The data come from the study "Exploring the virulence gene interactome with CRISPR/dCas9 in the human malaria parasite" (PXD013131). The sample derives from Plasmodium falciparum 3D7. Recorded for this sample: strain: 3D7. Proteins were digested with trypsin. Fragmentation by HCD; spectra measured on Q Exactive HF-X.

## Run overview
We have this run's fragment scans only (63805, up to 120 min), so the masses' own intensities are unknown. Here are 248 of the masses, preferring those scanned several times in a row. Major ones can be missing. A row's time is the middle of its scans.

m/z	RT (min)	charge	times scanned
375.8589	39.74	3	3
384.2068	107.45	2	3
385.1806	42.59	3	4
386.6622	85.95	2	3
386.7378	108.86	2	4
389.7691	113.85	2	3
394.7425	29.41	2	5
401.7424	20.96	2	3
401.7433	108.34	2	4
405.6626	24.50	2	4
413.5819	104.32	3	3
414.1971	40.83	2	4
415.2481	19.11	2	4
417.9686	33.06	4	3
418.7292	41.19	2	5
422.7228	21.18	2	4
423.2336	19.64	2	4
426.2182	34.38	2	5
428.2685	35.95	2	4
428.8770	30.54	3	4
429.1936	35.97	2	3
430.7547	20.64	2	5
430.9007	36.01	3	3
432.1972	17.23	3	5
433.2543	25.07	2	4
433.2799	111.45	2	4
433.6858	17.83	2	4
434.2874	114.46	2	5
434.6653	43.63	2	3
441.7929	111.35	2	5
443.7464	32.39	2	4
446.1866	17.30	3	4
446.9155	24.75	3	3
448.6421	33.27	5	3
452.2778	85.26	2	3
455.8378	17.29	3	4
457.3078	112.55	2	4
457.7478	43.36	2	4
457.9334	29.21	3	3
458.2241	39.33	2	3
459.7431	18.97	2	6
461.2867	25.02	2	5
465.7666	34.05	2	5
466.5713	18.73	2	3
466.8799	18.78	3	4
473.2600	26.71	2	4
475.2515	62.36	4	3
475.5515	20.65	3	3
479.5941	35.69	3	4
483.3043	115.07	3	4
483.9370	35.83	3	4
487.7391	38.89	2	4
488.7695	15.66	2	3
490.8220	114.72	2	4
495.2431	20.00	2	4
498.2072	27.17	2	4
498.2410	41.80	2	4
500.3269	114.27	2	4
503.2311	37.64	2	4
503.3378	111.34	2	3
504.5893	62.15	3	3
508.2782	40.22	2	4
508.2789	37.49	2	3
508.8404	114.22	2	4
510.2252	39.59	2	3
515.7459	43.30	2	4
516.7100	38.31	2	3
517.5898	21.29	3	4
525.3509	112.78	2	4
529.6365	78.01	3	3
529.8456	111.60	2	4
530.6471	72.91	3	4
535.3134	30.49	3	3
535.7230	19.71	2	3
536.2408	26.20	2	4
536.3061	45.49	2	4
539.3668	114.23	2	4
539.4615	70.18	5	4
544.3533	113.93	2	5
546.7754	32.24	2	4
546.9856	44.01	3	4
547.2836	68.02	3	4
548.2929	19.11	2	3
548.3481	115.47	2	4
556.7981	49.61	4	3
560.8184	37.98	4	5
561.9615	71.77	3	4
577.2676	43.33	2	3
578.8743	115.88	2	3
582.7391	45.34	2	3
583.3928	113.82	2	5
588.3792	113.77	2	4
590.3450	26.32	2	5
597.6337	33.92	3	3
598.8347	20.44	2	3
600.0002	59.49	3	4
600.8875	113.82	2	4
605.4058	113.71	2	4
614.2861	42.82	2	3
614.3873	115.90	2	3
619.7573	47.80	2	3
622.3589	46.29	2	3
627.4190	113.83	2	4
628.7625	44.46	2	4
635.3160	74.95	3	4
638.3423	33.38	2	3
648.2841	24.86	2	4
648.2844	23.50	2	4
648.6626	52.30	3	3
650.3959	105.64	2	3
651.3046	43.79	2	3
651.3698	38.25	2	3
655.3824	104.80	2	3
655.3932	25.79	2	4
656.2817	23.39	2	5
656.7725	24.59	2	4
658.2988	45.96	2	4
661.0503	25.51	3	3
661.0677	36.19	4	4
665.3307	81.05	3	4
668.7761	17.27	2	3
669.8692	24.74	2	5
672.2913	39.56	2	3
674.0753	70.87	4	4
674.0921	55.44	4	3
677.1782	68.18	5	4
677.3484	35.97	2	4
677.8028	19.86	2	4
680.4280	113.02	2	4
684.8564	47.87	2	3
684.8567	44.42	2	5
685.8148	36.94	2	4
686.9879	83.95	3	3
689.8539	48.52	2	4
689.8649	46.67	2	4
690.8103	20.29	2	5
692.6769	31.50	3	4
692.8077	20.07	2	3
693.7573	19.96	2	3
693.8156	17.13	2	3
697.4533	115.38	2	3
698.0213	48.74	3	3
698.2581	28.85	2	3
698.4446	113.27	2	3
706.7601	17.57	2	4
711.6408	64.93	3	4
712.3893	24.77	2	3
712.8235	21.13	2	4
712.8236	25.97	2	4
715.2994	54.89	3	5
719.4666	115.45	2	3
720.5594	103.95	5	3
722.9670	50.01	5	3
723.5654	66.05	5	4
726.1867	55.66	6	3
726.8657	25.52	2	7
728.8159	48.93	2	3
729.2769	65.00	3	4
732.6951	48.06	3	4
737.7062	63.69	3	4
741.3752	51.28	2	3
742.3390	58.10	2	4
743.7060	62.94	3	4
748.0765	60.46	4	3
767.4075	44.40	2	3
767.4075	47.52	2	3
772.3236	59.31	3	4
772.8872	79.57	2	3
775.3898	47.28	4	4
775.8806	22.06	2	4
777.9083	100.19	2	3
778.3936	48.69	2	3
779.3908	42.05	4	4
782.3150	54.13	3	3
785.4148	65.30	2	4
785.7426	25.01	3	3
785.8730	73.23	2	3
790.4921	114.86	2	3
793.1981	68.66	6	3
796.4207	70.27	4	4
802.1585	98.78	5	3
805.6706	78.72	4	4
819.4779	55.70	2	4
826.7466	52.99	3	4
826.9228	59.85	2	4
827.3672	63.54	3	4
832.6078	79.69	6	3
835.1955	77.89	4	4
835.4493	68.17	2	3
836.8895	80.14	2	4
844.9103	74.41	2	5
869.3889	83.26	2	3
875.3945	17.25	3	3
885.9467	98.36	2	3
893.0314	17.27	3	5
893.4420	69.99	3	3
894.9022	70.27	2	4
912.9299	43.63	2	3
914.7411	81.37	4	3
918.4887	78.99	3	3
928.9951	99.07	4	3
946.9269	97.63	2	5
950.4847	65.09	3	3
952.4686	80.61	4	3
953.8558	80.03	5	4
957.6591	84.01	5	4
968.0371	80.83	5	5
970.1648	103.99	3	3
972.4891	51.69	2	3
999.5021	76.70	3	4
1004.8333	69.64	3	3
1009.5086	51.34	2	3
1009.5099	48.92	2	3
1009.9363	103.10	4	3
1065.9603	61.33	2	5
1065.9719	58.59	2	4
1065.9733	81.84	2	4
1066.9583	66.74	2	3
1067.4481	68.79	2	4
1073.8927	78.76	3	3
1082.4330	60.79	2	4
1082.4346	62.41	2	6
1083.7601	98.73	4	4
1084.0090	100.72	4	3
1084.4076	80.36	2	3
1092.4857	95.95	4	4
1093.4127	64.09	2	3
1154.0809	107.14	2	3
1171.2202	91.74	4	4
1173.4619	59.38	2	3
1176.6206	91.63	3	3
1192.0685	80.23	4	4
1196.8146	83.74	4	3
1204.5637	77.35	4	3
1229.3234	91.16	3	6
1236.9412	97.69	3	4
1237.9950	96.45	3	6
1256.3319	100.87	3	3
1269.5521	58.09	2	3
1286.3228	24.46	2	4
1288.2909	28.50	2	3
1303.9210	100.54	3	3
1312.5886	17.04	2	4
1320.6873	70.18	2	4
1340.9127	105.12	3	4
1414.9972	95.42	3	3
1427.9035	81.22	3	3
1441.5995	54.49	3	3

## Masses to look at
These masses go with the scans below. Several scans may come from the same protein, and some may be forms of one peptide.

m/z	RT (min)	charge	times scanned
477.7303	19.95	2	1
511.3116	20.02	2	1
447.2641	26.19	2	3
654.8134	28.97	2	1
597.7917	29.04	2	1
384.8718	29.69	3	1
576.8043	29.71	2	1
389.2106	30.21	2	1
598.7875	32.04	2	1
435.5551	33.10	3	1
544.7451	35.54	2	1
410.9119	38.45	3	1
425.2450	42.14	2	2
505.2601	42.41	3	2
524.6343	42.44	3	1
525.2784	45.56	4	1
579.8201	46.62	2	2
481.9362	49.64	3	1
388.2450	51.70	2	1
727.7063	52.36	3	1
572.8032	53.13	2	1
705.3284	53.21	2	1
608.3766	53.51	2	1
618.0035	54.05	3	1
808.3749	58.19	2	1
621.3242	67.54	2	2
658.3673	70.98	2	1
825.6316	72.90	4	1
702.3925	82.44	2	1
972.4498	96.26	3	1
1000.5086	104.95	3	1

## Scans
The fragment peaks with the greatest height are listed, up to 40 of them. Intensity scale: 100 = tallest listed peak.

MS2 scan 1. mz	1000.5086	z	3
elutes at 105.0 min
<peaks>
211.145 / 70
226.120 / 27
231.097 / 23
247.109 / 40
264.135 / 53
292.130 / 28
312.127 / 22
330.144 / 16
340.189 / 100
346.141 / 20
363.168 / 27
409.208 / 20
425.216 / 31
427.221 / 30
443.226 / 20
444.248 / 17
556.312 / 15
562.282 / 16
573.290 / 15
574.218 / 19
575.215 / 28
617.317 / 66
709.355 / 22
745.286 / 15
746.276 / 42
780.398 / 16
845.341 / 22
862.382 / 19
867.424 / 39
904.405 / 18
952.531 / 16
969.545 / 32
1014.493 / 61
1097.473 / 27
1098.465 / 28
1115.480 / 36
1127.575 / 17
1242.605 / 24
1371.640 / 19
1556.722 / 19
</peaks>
Ions assigned:
* 562.282 = y5
* 709.355 = y6 +F
* 780.398 = y7 +A
* 867.424 = y8 +S
* 1014.493 = y9 +F
* 1127.575 = y10 +I
* 1242.605 = y11 +D
* 1371.640 = y12 +E
* 1556.722 = y14 +NA
* 330.144 = b3 +NNT
* 443.226 = b4 +I
* 556.312 = b5 +I
* 969.545 = b9
* 312.127 = b3-18
* 425.216 = b4-18
Hits:
1. NNTIIVTNVPTYLNAEDIFSAFQETGK (prob. 99%)
From: RNA-binding protein, putative (PF3D7_0929200, C0H570)

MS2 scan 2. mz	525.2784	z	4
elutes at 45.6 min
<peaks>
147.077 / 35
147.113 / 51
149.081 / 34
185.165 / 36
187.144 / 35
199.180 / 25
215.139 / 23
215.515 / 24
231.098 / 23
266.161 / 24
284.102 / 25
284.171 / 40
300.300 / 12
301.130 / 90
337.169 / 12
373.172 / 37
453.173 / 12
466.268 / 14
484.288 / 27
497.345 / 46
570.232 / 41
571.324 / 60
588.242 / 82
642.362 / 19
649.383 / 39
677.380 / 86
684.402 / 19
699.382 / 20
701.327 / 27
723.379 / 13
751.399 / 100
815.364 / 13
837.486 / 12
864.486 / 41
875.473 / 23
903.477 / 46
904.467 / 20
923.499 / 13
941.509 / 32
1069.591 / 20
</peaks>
Ions assigned:
* 147.113 = y1 +K
* 284.171 = y2 +H
* 484.288 = y4 +SL
* 571.324 = y5 +S
* 684.402 = y6 +L
* 941.509 = y8 +EQ
* 1069.591 = y9 +K
* 642.362 = y11^2 +TL
* 699.382 = y12^2 +N
* 301.130 = b2 +YH
* 588.242 = b5 +TEG
* 701.327 = b6 +I
* 815.364 = b7 +N
* 266.161 = y2-18
* 466.268 = y4-18
* 923.499 = y8-18
* 570.232 = b5-18
* 187.144 = int TL-28
* 215.139 = int TL
* 231.098 = int TE
Hits:
1. YHTEGINTLKEQLSSLHK (prob. 99%)
From: Uncharacterized protein (PF3D7_0811600, Q8IAV1)

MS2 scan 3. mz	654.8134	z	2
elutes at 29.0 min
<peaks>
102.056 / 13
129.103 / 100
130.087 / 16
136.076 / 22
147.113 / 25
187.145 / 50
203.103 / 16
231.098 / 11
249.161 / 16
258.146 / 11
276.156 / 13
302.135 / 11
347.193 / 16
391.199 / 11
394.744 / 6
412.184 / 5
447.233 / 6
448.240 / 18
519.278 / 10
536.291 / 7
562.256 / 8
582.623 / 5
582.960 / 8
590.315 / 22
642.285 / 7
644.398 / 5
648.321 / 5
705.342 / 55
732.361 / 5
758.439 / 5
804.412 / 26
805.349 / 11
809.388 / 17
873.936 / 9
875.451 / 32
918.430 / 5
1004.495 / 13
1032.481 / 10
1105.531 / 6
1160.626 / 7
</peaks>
Ions assigned:
* 147.113 = y1 +K
* 276.156 = y2 +E
* 642.285 = y5 +HDN
* 805.349 = y6 +Y
* 918.430 = y7 +I
* 1032.481 = y8 +N
* 391.199 = b3 +IYN
* 804.412 = b6 +IYH
* 129.103 = y1-18
* 130.087 = y1-17
* 258.146 = y2-18
* 249.161 = a2
* 102.056 = immonium E
* 136.076 = immonium Y
Hits:
1. IYNIYHDNEK (prob. 99%)
From: RNA-binding protein, putative (PF3D7_0929200, C0H570)

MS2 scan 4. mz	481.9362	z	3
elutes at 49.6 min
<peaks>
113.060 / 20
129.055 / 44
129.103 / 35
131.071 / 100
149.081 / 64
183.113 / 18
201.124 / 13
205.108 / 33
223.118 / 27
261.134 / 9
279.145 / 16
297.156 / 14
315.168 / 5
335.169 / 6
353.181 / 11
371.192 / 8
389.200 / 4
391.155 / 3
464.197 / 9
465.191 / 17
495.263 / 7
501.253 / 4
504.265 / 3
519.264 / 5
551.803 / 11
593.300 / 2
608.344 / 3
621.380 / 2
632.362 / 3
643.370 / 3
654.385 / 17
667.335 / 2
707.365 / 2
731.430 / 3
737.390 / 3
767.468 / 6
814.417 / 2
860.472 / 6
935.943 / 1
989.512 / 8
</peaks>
Ions assigned:
* 504.265 = y4
* 632.362 = y5 +K
* 731.430 = y6 +V
* 860.472 = y7 +E
* 989.512 = y8 +E
* 495.263 = y8^2
* 551.803 = y9^2 +I
* 608.344 = y10^2 +I
* 129.103 = y1-18
* 201.124 = a2
Hits:
1. EVIIEEVKEEVK (prob. 90%)
From: Mature parasite-infected erythrocyte surface antigen (PF3D7_0500800, Q8I492)

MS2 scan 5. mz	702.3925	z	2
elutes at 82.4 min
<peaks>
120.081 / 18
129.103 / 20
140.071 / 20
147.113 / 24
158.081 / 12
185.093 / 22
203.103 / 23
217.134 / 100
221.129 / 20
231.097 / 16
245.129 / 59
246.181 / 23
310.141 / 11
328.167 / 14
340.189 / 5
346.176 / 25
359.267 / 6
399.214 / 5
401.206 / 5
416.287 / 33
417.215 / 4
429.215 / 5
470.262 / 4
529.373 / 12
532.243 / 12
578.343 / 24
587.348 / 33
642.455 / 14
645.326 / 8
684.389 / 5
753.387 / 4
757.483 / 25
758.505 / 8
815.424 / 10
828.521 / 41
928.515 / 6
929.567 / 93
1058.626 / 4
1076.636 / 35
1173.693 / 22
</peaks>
Ions assigned:
* 147.113 = y1 +K
* 246.181 = y2 +V
* 359.267 = y3 +I
* 416.287 = y4 +G
* 529.373 = y5 +I
* 642.455 = y6 +L
* 757.483 = y7 +D
* 828.521 = y8 +A
* 929.567 = y9 +T
* 1076.636 = y10 +F
* 1173.693 = y11 +P
* 587.348 = y11^2
* 231.097 = b2 +ET
* 129.103 = y1-18
* 1058.626 = y10-18
* 578.343 = y11-18^2
* 310.141 = b3-18
* 203.103 = a2
* 217.134 = int PF-28
* 245.129 = int PF
* 328.167 = int TPF-18
* 346.176 = int TPF
* 401.206 = int TADL
* 417.215 = int PFTA
* 532.243 = int PFTAD
* 645.326 = int PFTADL
* 120.081 = immonium F
Hits:
1. ETPFTADLIGIVK (prob. 99%)
From: Replication protein A1, small (PF3D7_0904800, Q8I3A1)

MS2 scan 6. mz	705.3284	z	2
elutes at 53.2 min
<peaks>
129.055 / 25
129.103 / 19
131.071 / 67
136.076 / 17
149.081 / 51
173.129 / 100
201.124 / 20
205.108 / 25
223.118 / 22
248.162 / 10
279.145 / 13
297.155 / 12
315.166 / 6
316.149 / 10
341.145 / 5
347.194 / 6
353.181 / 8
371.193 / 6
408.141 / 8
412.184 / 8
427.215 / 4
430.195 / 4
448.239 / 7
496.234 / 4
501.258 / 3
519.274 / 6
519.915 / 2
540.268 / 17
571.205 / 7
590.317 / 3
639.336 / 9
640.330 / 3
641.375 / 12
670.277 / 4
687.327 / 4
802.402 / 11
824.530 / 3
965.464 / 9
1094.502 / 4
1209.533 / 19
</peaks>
Ions assigned:
* 248.162 = y2 +TK
* 540.268 = y4 +YE
* 639.336 = y5 +V
* 802.402 = y6 +Y
* 965.464 = y7 +Y
* 1094.502 = y8 +E
* 1209.533 = y9 +D
* 201.124 = b2 +SI
* 316.149 = b3 +D
* 129.103 = y1-18
* 173.129 = a2
* 408.141 = int DEY
* 571.205 = int DEYY
* 136.076 = immonium Y
Hits:
1. SIDEYYVYETK (prob. 99%)
From: Uncharacterized protein (PF3D7_0811600, Q8IAV1)

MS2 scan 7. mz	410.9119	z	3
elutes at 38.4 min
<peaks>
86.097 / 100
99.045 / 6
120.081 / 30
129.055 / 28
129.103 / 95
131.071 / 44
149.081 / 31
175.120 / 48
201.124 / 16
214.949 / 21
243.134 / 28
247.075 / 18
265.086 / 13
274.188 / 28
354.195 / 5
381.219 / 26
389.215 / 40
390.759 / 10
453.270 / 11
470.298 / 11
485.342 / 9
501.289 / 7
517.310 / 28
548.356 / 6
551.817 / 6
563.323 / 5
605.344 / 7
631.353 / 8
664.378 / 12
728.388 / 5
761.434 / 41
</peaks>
Ions assigned:
* 175.120 = y1 +R
* 389.215 = y3 +VD
* 517.310 = y4 +K
* 664.378 = y5 +F
* 761.434 = y6 +P
* 381.219 = y6^2
* 551.817 = y9^2 +IEV
* 470.298 = b4
* 453.270 = b4-17
* 243.134 = int IE
* 86.097 = immonium L/I
* 120.081 = immonium F
Hits:
1. KIEVPFKVDR (prob. 99%)
From: Coatomer alpha subunit, putative (PF3D7_0606700, C6KSR5)

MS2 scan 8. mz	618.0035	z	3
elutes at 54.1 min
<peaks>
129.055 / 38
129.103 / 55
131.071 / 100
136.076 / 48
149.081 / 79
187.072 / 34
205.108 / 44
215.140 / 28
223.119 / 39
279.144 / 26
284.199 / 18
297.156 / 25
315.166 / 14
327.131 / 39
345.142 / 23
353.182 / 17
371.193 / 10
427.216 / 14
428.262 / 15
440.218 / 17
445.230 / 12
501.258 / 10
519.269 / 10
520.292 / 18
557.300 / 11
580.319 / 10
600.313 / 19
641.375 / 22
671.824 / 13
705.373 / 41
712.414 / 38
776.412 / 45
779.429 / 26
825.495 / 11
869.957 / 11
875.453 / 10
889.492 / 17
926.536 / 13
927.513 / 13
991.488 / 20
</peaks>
Ions assigned:
* 428.262 = y4
* 557.300 = y5 +E
* 671.824 = y11^2
* 869.957 = y15^2
* 284.199 = b3 +IGI
Hits:
1. IGILIDKFEEHEGPVR (prob. 90%)
From: Coatomer alpha subunit, putative (PF3D7_0606700, C6KSR5)

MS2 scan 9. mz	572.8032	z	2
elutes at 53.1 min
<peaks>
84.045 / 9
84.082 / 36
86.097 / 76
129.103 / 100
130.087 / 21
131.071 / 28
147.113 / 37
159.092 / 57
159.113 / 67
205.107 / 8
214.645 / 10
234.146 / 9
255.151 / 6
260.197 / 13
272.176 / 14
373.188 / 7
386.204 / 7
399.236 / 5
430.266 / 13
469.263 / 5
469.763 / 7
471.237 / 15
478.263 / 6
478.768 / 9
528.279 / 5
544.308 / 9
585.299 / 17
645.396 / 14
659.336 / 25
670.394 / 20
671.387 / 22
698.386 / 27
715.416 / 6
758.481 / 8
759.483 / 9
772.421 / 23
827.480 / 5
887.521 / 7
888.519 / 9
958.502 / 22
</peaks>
Ions assigned:
* 147.113 = y1 +K
* 234.146 = y2 +S
* 430.266 = y4 +PV
* 544.308 = y5 +N
* 659.336 = y6 +D
* 772.421 = y7 +L
* 958.502 = y8 +W
* 373.188 = b3 +SVW
* 129.103 = y1-18
* 130.087 = y1-17
* 471.237 = y8-17^2
* 159.113 = a2
* 84.082 = immonium K-17
* 86.097 = immonium L/I
* 159.092 = immonium W
Hits:
1. SVWLDNPVSK (prob. 99%)
From: CCT-beta (PF3D7_0306800, O97247)

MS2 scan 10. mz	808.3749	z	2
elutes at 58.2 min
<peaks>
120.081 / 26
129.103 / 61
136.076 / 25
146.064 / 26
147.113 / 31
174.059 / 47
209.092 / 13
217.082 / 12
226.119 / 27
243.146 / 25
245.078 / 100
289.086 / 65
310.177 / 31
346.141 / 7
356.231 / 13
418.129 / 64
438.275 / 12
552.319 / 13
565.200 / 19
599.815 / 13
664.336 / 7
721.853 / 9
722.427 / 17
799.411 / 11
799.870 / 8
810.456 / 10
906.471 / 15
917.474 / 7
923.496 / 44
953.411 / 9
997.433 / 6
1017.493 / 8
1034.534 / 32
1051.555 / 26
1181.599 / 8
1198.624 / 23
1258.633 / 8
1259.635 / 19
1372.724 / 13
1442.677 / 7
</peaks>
Ions assigned:
* 147.113 = y1 +K
* 310.177 = y2 +Y
* 438.275 = y3 +K
* 552.319 = y4 +N
* 722.427 = y6 +GL
* 923.496 = y8 +NS
* 1051.555 = y9 +Q
* 1198.624 = y10 +F
* 599.815 = y10^2
* 664.336 = y11^2 +E
* 721.853 = y12^2 +D
* 174.059 = b1 +(ac)-M
* 289.086 = b2 +D
* 418.129 = b3 +E
* 565.200 = b4 +F
* 129.103 = y1-18
* 906.471 = y8-17
* 1034.534 = y9-17
* 1181.599 = y10-17
* 146.064 = a1
* 799.870 = p-17^2
* 217.082 = int DE-28
* 243.146 = int NK
* 245.078 = int DE
* 356.231 = int LNK
* 120.081 = immonium F
* 136.076 = immonium Y
Hits:
1. (ac)-MDEFQNSGLNKYK (prob. 99%)
From: Ras-related protein Rab-6 (PF3D7_1144900, Q8IHR8)

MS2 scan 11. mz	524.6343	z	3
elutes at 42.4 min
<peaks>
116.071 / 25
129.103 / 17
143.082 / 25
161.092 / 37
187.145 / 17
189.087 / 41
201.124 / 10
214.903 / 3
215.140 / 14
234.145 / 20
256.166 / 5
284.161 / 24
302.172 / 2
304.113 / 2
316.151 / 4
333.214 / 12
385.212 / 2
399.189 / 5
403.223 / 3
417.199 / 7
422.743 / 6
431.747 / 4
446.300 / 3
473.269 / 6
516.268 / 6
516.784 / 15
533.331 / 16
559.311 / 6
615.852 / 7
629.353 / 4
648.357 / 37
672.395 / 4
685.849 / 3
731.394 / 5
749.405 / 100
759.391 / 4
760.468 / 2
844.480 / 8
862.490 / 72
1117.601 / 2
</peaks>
Relative to scan 4, the neutral mass is about 128.09 Da heavier. Shifted by that mass, divided by the ion's charge: that scan's y8^2 to 559.311 (y9^2 here), y9^2 to 615.852 (y10^2 here), y10^2 to 672.395 (y11^2 here).
Ions assigned:
* 559.311 = y9^2
* 615.852 = y10^2 +I
* 672.395 = y11^2 +I
* 129.103 = y1-18
* 201.124 = a2
Hits:
1. EVIIEEVKEEVKK (prob. 90%)
From: Mature parasite-infected erythrocyte surface antigen (PF3D7_0500800, Q8I492)

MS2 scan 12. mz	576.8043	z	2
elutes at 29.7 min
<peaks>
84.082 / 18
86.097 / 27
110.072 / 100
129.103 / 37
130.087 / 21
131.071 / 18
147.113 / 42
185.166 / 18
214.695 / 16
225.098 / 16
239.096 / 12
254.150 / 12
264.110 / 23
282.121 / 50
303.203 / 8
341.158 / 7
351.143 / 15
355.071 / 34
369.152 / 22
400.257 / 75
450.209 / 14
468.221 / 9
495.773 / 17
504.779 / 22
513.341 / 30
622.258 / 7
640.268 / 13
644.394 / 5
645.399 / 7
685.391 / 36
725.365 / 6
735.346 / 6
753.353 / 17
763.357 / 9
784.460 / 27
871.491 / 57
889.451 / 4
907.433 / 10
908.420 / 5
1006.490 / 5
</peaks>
Ions assigned:
* 147.113 = y1 +K
* 303.203 = y3 +GV
* 400.257 = y4 +P
* 513.341 = y5 +L
* 685.391 = y7 +GD
* 784.460 = y8 +V
* 871.491 = y9 +S
* 504.779 = y10^2 +H
* 282.121 = b3 +SGH
* 369.152 = b4 +S
* 468.221 = b5 +V
* 640.268 = b7 +GD
* 753.353 = b8 +L
* 907.433 = b10 +PG
* 1006.490 = b11 +V
* 129.103 = y1-18
* 130.087 = y1-17
* 495.773 = y10-18^2
* 264.110 = b3-18
* 351.143 = b4-18
* 450.209 = b5-18
* 622.258 = b7-18
* 735.346 = b8-18
* 341.158 = a4
* 725.365 = a8
* 225.098 = int HS
* 254.150 = int PGV
* 84.082 = immonium K-17
* 86.097 = immonium L/I
* 110.072 = immonium H
Hits:
1. SGHSVGDLPGVK (prob. 99%)
From: 40S ribosomal protein S23, putative (PF3D7_0306900, O97248)

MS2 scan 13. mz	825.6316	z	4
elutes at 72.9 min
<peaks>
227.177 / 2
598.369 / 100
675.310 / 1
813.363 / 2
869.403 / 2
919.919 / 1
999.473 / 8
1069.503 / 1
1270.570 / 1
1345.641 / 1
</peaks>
Ions assigned:
* 675.310 = y5
* 999.473 = y8 +PNL
Hits:
1. ADNNFNKEQQNAFYEILNM(ox)PNLNEEQR (prob. 60%)
From: Immunoglobulin G-binding protein A (spa, P38507, Staphylococcus aureus), a common contaminant, if the peptide is right

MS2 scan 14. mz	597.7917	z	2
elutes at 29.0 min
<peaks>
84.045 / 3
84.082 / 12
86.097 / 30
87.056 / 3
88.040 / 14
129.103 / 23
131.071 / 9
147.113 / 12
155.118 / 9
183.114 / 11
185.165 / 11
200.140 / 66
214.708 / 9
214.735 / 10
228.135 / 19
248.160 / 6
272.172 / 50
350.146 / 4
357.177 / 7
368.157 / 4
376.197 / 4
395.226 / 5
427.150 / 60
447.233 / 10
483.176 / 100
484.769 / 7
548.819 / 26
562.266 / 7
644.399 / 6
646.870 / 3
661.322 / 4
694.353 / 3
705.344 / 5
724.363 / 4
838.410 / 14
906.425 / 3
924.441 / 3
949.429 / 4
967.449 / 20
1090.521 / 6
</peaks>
Ions assigned:
* 147.113 = y1 +K
* 248.160 = y2 +T
* 395.226 = y3 +F
* 724.363 = y6 +NNT
* 838.410 = y7 +N
* 967.449 = y8 +E
* 228.135 = b2 +NL
* 357.177 = b3 +E
* 129.103 = y1-18
* 949.429 = y8-18
* 87.056 = a1
* 200.140 = a2
* 84.045 = immonium E-18
* 84.082 = immonium K-17
* 86.097 = immonium L/I
Hits:
1. NLENNNTFTK (prob. 99%)
From: Uncharacterized protein (PF3D7_0811600, Q8IAV1)

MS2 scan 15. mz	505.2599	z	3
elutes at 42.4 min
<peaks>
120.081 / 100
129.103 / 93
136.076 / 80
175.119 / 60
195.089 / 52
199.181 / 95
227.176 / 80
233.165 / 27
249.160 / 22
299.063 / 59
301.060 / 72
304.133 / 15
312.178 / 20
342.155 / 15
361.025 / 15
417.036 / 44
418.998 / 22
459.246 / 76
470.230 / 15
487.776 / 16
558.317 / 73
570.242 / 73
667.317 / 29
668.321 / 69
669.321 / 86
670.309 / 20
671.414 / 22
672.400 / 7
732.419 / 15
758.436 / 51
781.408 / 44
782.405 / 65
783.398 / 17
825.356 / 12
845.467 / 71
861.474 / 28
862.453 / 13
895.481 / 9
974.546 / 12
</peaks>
Ions assigned:
* 175.119 = y1 +R
* 312.178 = y2 +H
* 459.246 = y3 +F
* 558.317 = y4 +V
* 758.436 = y6 +SL
* 845.467 = y7 +S
* 195.089 = b2 +GH
* 342.155 = b3 +F
* 570.242 = b5 +NN
* 669.321 = b6 +V
* 825.356 = b8-18
* 120.081 = immonium F
Hits:
1. GHFNNVSSLVFHR (prob. 99%)
From: Coatomer alpha subunit, putative (PF3D7_0606700, C6KSR5)

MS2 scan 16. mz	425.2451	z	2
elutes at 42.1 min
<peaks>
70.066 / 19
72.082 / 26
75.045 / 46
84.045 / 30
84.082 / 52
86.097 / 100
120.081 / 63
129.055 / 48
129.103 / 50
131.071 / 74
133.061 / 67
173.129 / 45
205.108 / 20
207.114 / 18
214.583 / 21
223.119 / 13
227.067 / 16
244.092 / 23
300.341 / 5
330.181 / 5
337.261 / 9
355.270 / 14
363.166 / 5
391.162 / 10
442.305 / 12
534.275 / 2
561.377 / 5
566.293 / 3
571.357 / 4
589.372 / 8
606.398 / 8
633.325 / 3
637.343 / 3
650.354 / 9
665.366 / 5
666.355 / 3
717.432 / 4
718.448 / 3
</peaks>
Ions assigned:
* 133.061 = y1 +N
* 355.270 = b3 +KLL
* 442.305 = b4 +S
* 589.372 = b5 +F
* 717.432 = b6 +Q
* 244.092 = y2-17
* 391.162 = y3-17
* 337.261 = b3-18
* 571.357 = b5-18
* 561.377 = a5
* 363.166 = int SFQ
* 84.045 = immonium Q-17
* 84.082 = immonium K-17
* 86.097 = immonium L/I
* 120.081 = immonium F
Hits:
1. KLLSFQN (prob. 95%)
From: 40S ribosomal protein S21 (PF3D7_1144000, Q8IHS5)

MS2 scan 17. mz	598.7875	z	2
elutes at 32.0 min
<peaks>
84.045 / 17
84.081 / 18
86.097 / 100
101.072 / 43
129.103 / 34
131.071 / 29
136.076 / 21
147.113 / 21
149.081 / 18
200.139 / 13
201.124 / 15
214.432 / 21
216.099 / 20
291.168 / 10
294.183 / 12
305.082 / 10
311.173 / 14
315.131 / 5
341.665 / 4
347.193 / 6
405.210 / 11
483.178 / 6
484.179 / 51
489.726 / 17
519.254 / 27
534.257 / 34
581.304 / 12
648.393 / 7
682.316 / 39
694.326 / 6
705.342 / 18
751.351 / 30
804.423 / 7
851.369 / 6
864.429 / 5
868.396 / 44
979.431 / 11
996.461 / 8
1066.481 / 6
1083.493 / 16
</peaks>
Ions assigned:
* 147.113 = y1 +K
* 291.168 = y3 +SG
* 405.210 = y4 +N
* 519.254 = y5 +N
* 682.316 = y6 +Y
* 341.665 = y6^2
* 868.396 = y7 +W
* 996.461 = y8 +Q
* 1083.493 = y9 +S
* 201.124 = b2 +IS
* 129.103 = y1-18
* 851.369 = y7-17
* 979.431 = y8-17
* 489.726 = y8-18^2
* 311.173 = b3-18
* 216.099 = int SQ
* 84.045 = immonium Q-17
* 84.081 = immonium K-17
* 86.097 = immonium L/I
* 101.072 = immonium Q
* 136.076 = immonium Y
Hits:
1. ISQWYNNSGK (prob. 99%)
From: Replication protein A1, small (PF3D7_0904800, Q8I3A1)

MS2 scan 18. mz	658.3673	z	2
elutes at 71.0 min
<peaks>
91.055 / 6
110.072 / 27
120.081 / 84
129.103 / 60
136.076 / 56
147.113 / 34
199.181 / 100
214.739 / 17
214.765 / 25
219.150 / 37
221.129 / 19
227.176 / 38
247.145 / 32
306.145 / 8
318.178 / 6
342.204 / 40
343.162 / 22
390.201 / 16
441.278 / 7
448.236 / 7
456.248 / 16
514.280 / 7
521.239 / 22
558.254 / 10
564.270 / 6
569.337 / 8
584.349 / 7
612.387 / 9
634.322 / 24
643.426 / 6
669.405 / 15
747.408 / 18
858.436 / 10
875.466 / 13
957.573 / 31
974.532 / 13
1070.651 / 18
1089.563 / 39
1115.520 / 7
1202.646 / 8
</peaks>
Ions assigned:
* 147.113 = y1 +K
* 390.201 = y3 +NE
* 521.239 = y4 +M
* 634.322 = y5 +L
* 747.408 = y6 +I
* 875.466 = y7 +Q
* 974.532 = y8 +V
* 1089.563 = y9 +D
* 1202.646 = y10 +I
* 227.176 = b2 +II
* 342.204 = b3 +D
* 129.103 = y1-18
* 858.436 = y7-17
* 199.181 = a2
* 343.162 = int DVQ
* 456.248 = int IDVQ
Hits:
1. IIDVQILMNEK (prob. 99%)
From: RNA-binding protein, putative (PF3D7_0929200, C0H570)

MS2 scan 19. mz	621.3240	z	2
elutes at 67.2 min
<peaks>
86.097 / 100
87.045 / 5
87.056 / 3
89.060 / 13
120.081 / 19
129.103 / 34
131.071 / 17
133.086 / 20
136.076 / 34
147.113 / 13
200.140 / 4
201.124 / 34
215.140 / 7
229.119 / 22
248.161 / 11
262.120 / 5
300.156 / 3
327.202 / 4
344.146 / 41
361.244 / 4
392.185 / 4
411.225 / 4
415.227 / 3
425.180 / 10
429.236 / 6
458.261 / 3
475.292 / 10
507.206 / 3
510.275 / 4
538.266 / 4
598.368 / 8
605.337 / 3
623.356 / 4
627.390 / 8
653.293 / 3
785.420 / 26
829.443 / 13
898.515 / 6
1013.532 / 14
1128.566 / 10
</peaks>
Ions assigned:
* 147.113 = y1 +K
* 248.161 = y2 +T
* 361.244 = y3 +I
* 475.292 = y4 +N
* 785.420 = y6 +YF
* 1013.532 = y8 +DI
* 1128.566 = y9 +D
* 229.119 = b2 +LD
* 344.146 = b3 +D
* 129.103 = y1-18
* 458.261 = y4-17
* 201.124 = a2
* 215.140 = int IT
* 262.120 = int FN
* 392.185 = int DIY
* 425.180 = int YFN
* 538.266 = int IYFN
* 86.097 = immonium L/I
* 87.056 = immonium N
* 120.081 = immonium F
* 136.076 = immonium Y
Hits:
1. LDDIYFNITK (prob. 99%)
From: Uncharacterized protein (PF3D7_0721100, Q8IBP0)

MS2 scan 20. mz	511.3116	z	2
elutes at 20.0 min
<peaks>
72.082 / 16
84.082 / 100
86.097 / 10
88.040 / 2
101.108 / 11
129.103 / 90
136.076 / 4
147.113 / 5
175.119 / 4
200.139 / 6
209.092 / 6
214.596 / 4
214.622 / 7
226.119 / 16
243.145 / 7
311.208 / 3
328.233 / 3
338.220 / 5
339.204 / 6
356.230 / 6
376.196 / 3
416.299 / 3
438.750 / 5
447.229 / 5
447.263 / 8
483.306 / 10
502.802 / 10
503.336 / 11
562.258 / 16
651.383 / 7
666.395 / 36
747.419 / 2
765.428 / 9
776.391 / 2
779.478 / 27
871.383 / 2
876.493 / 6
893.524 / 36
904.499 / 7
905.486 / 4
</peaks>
Ions assigned:
* 147.113 = y1 +K
* 416.299 = y3 +IR
* 503.336 = y4 +S
* 666.395 = y5 +Y
* 779.478 = y6 +I
* 893.524 = y7 +N
* 447.263 = y7^2
* 243.145 = b2 +KN
* 356.230 = b3 +I
* 129.103 = y1-18
* 876.493 = y7-17
* 438.750 = y7-17^2
* 226.119 = b2-17
* 338.220 = b3-18
* 339.204 = b3-17
* 101.108 = a1
* 328.233 = a3
* 502.802 = p-17^2
* 84.082 = immonium K-17
* 86.097 = immonium L/I
* 136.076 = immonium Y
Hits:
1. KNIYSIRK (prob. 99%)
From: Immunoglobulin G-binding protein A (spa, P38507, Staphylococcus aureus), a common contaminant

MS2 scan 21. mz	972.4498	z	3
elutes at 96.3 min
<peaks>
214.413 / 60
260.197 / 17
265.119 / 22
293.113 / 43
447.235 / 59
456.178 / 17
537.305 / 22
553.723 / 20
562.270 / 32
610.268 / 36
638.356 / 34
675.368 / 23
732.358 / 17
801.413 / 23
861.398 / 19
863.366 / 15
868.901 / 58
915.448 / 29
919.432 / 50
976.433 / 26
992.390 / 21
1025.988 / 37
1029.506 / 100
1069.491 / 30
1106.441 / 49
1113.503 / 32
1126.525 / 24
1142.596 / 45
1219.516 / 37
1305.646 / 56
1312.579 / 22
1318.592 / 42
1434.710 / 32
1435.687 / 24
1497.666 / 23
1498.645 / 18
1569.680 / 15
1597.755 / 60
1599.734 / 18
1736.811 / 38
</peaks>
Ions assigned:
* 260.197 = y2 +LK
* 537.305 = y4 +NY
* 638.356 = y5 +T
* 801.413 = y6 +Y
* 915.448 = y7 +N
* 1029.506 = y8 +N
* 1142.596 = y9 +I
* 1305.646 = y10 +Y
* 1434.710 = y11 +E
* 1597.755 = y12 +Y
* 863.366 = b7
* 992.390 = b8 +E
* 1106.441 = b9 +N
* 553.723 = b9^2
* 1219.516 = b10 +L
* 610.268 = b10^2
* 1318.592 = b11 +V
* 265.119 = int YT
* 293.113 = int YE
* 456.178 = int YEY
Hits:
1. NDKFNDEENLVYEYINNYTNYLK (prob. 99%)
From: Uncharacterized protein (PF3D7_0811600, Q8IAV1)

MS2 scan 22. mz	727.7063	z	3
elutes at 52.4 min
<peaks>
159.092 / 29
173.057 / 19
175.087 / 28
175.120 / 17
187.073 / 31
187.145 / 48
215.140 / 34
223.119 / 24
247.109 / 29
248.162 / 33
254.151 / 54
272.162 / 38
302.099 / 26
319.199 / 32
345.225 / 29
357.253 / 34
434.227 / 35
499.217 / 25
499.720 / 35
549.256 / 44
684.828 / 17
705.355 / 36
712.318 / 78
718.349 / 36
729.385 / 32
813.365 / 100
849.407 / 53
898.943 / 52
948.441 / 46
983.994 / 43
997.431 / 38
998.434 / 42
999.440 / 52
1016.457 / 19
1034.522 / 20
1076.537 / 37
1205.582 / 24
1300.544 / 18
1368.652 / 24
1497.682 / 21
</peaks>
Ions assigned:
* 175.120 = y1 +R
* 345.225 = y3 +AV
* 705.355 = y7
* 948.441 = y9 +NE
* 1076.537 = y10 +K
* 1205.582 = y11 +E
* 1368.652 = y12 +Y
* 684.828 = y12^2
* 1497.682 = y13 +E
* 849.407 = y15^2 +SI
* 898.943 = y16^2 +V
* 983.994 = y18^2 +GI
* 1034.522 = y19^2 +T
* 215.140 = b2 +LT
* 272.162 = b3 +G
* 254.151 = b3-18
* 187.145 = a2
* 187.073 = int DA
Hits:
1. LTGIVSIEYEKNESASDAVR (prob. 99%)
From: RNA-binding protein, putative (PF3D7_0929200, C0H570)

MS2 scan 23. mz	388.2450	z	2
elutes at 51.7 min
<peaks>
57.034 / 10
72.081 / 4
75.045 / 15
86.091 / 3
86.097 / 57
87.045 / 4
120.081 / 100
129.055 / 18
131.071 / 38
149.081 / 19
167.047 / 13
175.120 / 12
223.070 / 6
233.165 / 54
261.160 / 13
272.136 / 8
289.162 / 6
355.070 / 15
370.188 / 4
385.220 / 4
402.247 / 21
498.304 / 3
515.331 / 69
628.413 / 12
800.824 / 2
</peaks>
Ions assigned:
* 175.120 = y1 +R
* 289.162 = y3 +GG
* 402.247 = y4 +L
* 515.331 = y5 +I
* 261.160 = b2 +IF
* 272.136 = y3-17
* 385.220 = y4-17
* 498.304 = y5-17
* 233.165 = a2
* 86.097 = immonium L/I
* 120.081 = immonium F
Hits:
1. IFILGGR (prob. 98%)
From: Serine/threonine-protein phosphatase (PF3D7_1466100, Q8IKH5)

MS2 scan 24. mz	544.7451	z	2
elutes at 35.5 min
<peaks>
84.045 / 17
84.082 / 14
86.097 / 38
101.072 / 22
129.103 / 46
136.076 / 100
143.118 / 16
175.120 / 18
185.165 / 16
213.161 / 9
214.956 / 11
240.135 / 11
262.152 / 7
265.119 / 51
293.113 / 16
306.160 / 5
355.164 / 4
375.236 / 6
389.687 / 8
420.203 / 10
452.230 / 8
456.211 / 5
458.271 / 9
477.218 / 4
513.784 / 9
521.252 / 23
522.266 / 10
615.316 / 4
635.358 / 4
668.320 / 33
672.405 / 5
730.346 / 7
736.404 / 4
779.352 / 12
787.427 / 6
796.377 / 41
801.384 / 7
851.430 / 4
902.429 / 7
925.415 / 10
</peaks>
Ions assigned:
* 175.120 = y1 +R
* 306.160 = y2 +M
* 420.203 = y3 +N
* 521.252 = y4 +T
* 668.320 = y5 +F
* 796.377 = y6 +Q
* 925.415 = y7 +E
* 293.113 = b2 +YE
* 779.352 = y6-17
* 389.687 = y6-18^2
* 265.119 = a2
* 84.045 = immonium E-18
* 101.072 = immonium Q
* 136.076 = immonium Y
Hits:
1. YEQFTNMR (prob. 99%)
From: Replication protein A1, small (PF3D7_0904800, Q8I3A1)

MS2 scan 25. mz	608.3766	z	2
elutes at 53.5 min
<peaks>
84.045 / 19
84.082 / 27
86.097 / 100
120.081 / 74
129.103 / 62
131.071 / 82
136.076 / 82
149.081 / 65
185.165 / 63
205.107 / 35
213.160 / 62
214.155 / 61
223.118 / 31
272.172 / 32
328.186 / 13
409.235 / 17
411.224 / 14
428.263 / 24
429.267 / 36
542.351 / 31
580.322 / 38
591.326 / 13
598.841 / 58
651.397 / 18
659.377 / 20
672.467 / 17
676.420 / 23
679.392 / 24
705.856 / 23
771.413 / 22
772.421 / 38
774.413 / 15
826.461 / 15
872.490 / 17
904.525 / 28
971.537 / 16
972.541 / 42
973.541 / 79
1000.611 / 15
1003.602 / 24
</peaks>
Ions assigned:
* 676.420 = y5
* 904.525 = y7 +DI
* 1003.602 = y8 +V
* 213.160 = b2 +VL
* 129.103 = y1-18
* 659.377 = y5-17
* 185.165 = a2
* 328.186 = int LVD
* 84.082 = immonium K-17
* 86.097 = immonium L/I
* 136.076 = immonium Y
Hits:
1. VLVDIYIPRK (prob. 90%)
From: 40S ribosomal protein S21 (PF3D7_1144000, Q8IHS5)

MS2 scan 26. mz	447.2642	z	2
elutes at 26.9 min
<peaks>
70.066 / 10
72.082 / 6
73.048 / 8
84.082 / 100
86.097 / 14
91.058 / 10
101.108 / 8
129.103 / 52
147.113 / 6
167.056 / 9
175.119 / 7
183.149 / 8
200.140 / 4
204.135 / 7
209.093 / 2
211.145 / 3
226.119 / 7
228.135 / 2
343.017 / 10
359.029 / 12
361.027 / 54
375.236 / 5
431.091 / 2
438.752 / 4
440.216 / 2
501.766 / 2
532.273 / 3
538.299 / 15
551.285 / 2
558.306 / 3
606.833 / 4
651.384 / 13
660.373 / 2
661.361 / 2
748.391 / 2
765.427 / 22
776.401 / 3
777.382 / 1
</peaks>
Compared with scan 20, the neutral mass is about 128.09 Da lighter. Moved by the same mass: that scan's y4 to 375.236 (y3 here), y5 to 538.299 (y4 here), y6 to 651.384 (y5 here), y7 to 765.427 (y6 here).
Ions assigned:
* 175.119 = y1 +R
* 375.236 = y3 +SI
* 538.299 = y4 +Y
* 651.384 = y5 +I
* 765.427 = y6 +N
* 226.119 = b2-17
* 101.108 = a1
* 438.752 = p-17^2
* 84.082 = immonium K-17
* 86.097 = immonium L/I
Hits:
1. KNIYSIR (prob. 99%)
From: Immunoglobulin G-binding protein A (spa, P38507, Staphylococcus aureus), a common contaminant

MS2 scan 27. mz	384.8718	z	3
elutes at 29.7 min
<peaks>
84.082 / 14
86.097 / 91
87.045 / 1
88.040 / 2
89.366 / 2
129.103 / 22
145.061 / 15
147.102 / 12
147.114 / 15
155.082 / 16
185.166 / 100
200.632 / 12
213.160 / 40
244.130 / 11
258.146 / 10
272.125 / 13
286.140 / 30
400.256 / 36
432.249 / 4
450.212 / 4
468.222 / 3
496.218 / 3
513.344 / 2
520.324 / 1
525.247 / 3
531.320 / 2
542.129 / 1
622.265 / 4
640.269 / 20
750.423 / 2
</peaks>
Same neutral mass as scan 12, in a different charge state and at about the same time. Recurring here: scan 12's b5, b7, y1, y4 and y5.
Ions assigned:
* 147.114 = y1 +K
* 400.256 = y4 +PGV
* 200.632 = y4^2
* 513.344 = y5 +L
* 145.061 = b2 +SG
* 468.222 = b5 +HSV
* 525.247 = b6 +G
* 640.269 = b7 +D
* 129.103 = y1-18
* 450.212 = b5-18
* 622.265 = b7-18
* 155.082 = int PG
* 244.130 = int SVG
* 272.125 = int VGD
* 286.140 = int GDL
* 84.082 = immonium K-17
* 86.097 = immonium L/I
* 88.040 = immonium D
Hits:
1. SGHSVGDLPGVK (prob. 99%)
From: 40S ribosomal protein S23, putative (PF3D7_0306900, O97248)

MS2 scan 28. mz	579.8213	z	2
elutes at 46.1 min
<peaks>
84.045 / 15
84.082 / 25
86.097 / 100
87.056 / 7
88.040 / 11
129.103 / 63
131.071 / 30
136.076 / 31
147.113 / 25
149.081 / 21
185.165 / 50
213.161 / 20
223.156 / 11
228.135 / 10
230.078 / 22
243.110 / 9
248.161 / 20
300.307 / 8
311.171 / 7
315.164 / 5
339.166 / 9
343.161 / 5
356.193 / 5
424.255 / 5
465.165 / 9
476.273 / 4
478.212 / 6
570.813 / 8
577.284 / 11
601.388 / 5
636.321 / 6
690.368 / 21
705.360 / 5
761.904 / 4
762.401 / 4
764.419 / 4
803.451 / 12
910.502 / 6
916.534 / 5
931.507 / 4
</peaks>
Ions assigned:
* 147.113 = y1 +K
* 248.161 = y2 +T
* 478.212 = y4 +DD
* 577.284 = y5 +V
* 690.368 = y6 +I
* 803.451 = y7 +I
* 916.534 = y8 +I
* 243.110 = b2 +QN
* 356.193 = b3 +I
* 129.103 = y1-18
* 339.166 = b3-17
* 570.813 = p-18^2
* 84.045 = immonium Q-17
* 84.082 = immonium K-17
* 86.097 = immonium L/I
* 87.056 = immonium N
* 88.040 = immonium D
Hits:
1. QNIIIVDDTK (prob. 99%)
From: Replication protein A1, small (PF3D7_0904800, Q8I3A1)

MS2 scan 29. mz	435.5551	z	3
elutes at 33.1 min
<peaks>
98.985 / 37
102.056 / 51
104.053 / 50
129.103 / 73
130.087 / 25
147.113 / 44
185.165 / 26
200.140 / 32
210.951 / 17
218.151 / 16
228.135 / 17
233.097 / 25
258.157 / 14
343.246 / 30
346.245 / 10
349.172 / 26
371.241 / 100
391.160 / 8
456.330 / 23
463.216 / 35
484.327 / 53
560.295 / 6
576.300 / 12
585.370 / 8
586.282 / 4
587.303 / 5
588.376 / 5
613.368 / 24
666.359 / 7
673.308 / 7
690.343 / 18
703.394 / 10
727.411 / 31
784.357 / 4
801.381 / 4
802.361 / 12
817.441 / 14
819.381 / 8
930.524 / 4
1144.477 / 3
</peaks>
Ions assigned:
* 147.113 = y1 +K
* 218.151 = y2 +A
* 346.245 = y3 +K
* 588.376 = y5 +EL
* 703.394 = y6 +D
* 817.441 = y7 +N
* 930.524 = y8 +L
* 587.303 = y10^2 +EN
* 129.103 = y1-18
* 130.087 = y1-17
* 200.140 = y2-18
* 233.097 = a2
* 102.056 = immonium E
* 104.053 = immonium M
Hits:
1. MENLNDELKAK (prob. 99%)
From: Replication protein A1, small (PF3D7_0904800, Q8I3A1)

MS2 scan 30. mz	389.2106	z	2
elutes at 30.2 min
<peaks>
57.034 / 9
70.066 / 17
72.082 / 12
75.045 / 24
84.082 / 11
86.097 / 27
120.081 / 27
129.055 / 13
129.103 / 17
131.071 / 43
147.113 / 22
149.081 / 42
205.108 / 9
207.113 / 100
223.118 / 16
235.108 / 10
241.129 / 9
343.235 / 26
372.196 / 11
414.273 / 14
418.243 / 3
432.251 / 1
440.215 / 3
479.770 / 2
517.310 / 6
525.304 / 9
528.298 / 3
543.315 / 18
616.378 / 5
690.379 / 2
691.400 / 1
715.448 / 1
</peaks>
Ions assigned:
* 147.113 = y1 +K
* 343.235 = y3 +PV
* 414.273 = y4 +A
* 543.315 = y5 +E
* 690.379 = y6 +F
* 235.108 = b2 +SF
* 129.103 = y1-18
* 525.304 = y5-18
* 207.113 = a2
* 70.066 = immonium P
* 72.082 = immonium V
* 84.082 = immonium K-17
* 120.081 = immonium F
Hits:
1. SFEAPVK (prob. 99%)
From: Signal peptide peptidase (PF3D7_1457000, Q8IKQ9)

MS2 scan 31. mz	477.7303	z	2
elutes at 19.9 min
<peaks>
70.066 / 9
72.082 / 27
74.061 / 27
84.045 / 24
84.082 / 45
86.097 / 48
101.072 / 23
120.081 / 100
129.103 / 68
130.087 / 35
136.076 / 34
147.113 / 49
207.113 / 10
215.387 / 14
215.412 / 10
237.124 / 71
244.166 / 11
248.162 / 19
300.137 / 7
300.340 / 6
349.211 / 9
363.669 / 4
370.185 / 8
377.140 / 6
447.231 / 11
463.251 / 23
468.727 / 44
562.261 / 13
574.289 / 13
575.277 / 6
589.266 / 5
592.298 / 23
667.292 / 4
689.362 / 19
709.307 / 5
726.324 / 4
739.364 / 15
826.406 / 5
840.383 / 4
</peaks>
Ions assigned:
* 147.113 = y1 +K
* 248.162 = y2 +T
* 349.211 = y3 +T
* 463.251 = y4 +N
* 592.298 = y5 +E
* 739.364 = y6 +F
* 370.185 = y6^2
* 826.406 = y7 +S
* 129.103 = y1-18
* 130.087 = y1-17
* 574.289 = y5-18
* 575.277 = y5-17
* 101.072 = a1
* 468.727 = p-18^2
* 74.061 = immonium T
* 84.045 = immonium E-18
* 84.082 = immonium K-17
* 120.081 = immonium F
Hits:
1. QSFENTTK (prob. 99%)
From: Ras-related protein Rab-6 (PF3D7_1144900, Q8IHR8)

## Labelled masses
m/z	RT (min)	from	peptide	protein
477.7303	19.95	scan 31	QSFENTTK	Ras-related protein Rab-6 (Q8IHR8)
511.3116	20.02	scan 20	KNIYSIRK	spa of Staphylococcus aureus, a contaminant
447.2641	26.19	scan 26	KNIYSIR	spa of Staphylococcus aureus, a contaminant
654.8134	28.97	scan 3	IYNIYHDNEK	RNA-binding protein, putative (C0H570)
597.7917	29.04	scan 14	NLENNNTFTK	Uncharacterized protein (Q8IAV1)
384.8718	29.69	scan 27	SGHSVGDLPGVK	40S ribosomal protein S23, putative (O97248)
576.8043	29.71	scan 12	SGHSVGDLPGVK	40S ribosomal protein S23, putative (O97248)
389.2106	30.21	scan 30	SFEAPVK	Signal peptide peptidase (Q8IKQ9)
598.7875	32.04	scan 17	ISQWYNNSGK	Replication protein A1, small (Q8I3A1)
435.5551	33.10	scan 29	MENLNDELKAK	Replication protein A1, small (Q8I3A1)
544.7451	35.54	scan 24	YEQFTNMR	Replication protein A1, small (Q8I3A1)
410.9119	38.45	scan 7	KIEVPFKVDR	Coatomer alpha subunit, putative (C6KSR5)
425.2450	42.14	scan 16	KLLSFQN	40S ribosomal protein S21 (Q8IHS5)
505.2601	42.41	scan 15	GHFNNVSSLVFHR	Coatomer alpha subunit, putative (C6KSR5)
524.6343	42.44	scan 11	EVIIEEVKEEVKK	Mature parasite-infected erythrocyte surface antigen (Q8I492)
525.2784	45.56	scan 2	YHTEGINTLKEQLSSLHK	Uncharacterized protein (Q8IAV1)
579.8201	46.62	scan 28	QNIIIVDDTK	Replication protein A1, small (Q8I3A1)
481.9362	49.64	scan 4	EVIIEEVKEEVK	Mature parasite-infected erythrocyte surface antigen (Q8I492)
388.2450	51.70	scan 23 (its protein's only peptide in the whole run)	IFILGGR	Serine/threonine-protein phosphatase (Q8IKH5) (rests on one peptide)
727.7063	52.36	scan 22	LTGIVSIEYEKNESASDAVR	RNA-binding protein, putative (C0H570)
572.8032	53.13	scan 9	SVWLDNPVSK	CCT-beta (O97247)
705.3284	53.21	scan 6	SIDEYYVYETK	Uncharacterized protein (Q8IAV1)
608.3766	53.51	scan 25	VLVDIYIPRK	40S ribosomal protein S21 (Q8IHS5)
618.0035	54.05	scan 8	IGILIDKFEEHEGPVR	Coatomer alpha subunit, putative (C6KSR5)
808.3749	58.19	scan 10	(ac)-MDEFQNSGLNKYK	Ras-related protein Rab-6 (Q8IHR8)
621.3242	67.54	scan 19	LDDIYFNITK	Uncharacterized protein (Q8IBP0)
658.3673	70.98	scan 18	IIDVQILMNEK	RNA-binding protein, putative (C0H570)
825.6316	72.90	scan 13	ADNNFNKEQQNAFYEILNM(ox)PNLNEEQR (uncertain)	spa of Staphylococcus aureus, a contaminant, if the peptide is right
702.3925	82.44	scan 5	ETPFTADLIGIVK	Replication protein A1, small (Q8I3A1)
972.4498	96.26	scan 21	NDKFNDEENLVYEYINNYTNYLK	Uncharacterized protein (Q8IAV1)
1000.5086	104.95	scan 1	NNTIIVTNVPTYLNAEDIFSAFQETGK	RNA-binding protein, putative (C0H570)

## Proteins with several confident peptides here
- Scans 1, 3, 18 and 22: 4 peptides of RNA-binding protein, putative (PF3D7_0929200, C0H570). These scans cover residues 71-80, 211-248 and 251-270 of its 289 residues.
- Scans 2, 6, 14 and 21: 4 peptides of Uncharacterized protein (PF3D7_0811600, Q8IAV1). These scans cover residues 67-77, 89-98, 705-727 and 753-770 of its 1210 residues.
- Scans 4 and 11: 2 peptides of Mature parasite-infected erythrocyte surface antigen (PF3D7_0500800, Q8I492). These scans cover residues 1124-1136 of its 1434 residues.
- Scans 5, 17, 24, 28 and 29: 5 peptides of Replication protein A1, small (PF3D7_0904800, Q8I3A1). These scans cover residues 136-148, 167-176, 228-238 and 242-259 of its 484 residues.
- Scans 7, 8 and 15: 3 peptides of Coatomer alpha subunit, putative (PF3D7_0606700, C6KSR5). These scans cover residues 40-55, 312-324 and 634-643 of its 1512 residues.
- Scans 10 and 31: 2 peptides of Ras-related protein Rab-6 (PF3D7_1144900, Q8IHR8). These scans cover residues 1-13 and 97-104 of its 207 residues.
- Scans 16 and 25: 2 peptides of 40S ribosomal protein S21 (PF3D7_1144000, Q8IHS5). These scans cover residues 7-16 and 76-82 of its 82 residues.
- Scans 20 and 26: 2 peptides of Immunoglobulin G-binding protein A (spa, P38507, Staphylococcus aureus), a common contaminant. These scans cover residues 4-11 of its 508 residues. Scan 13 may belong here too.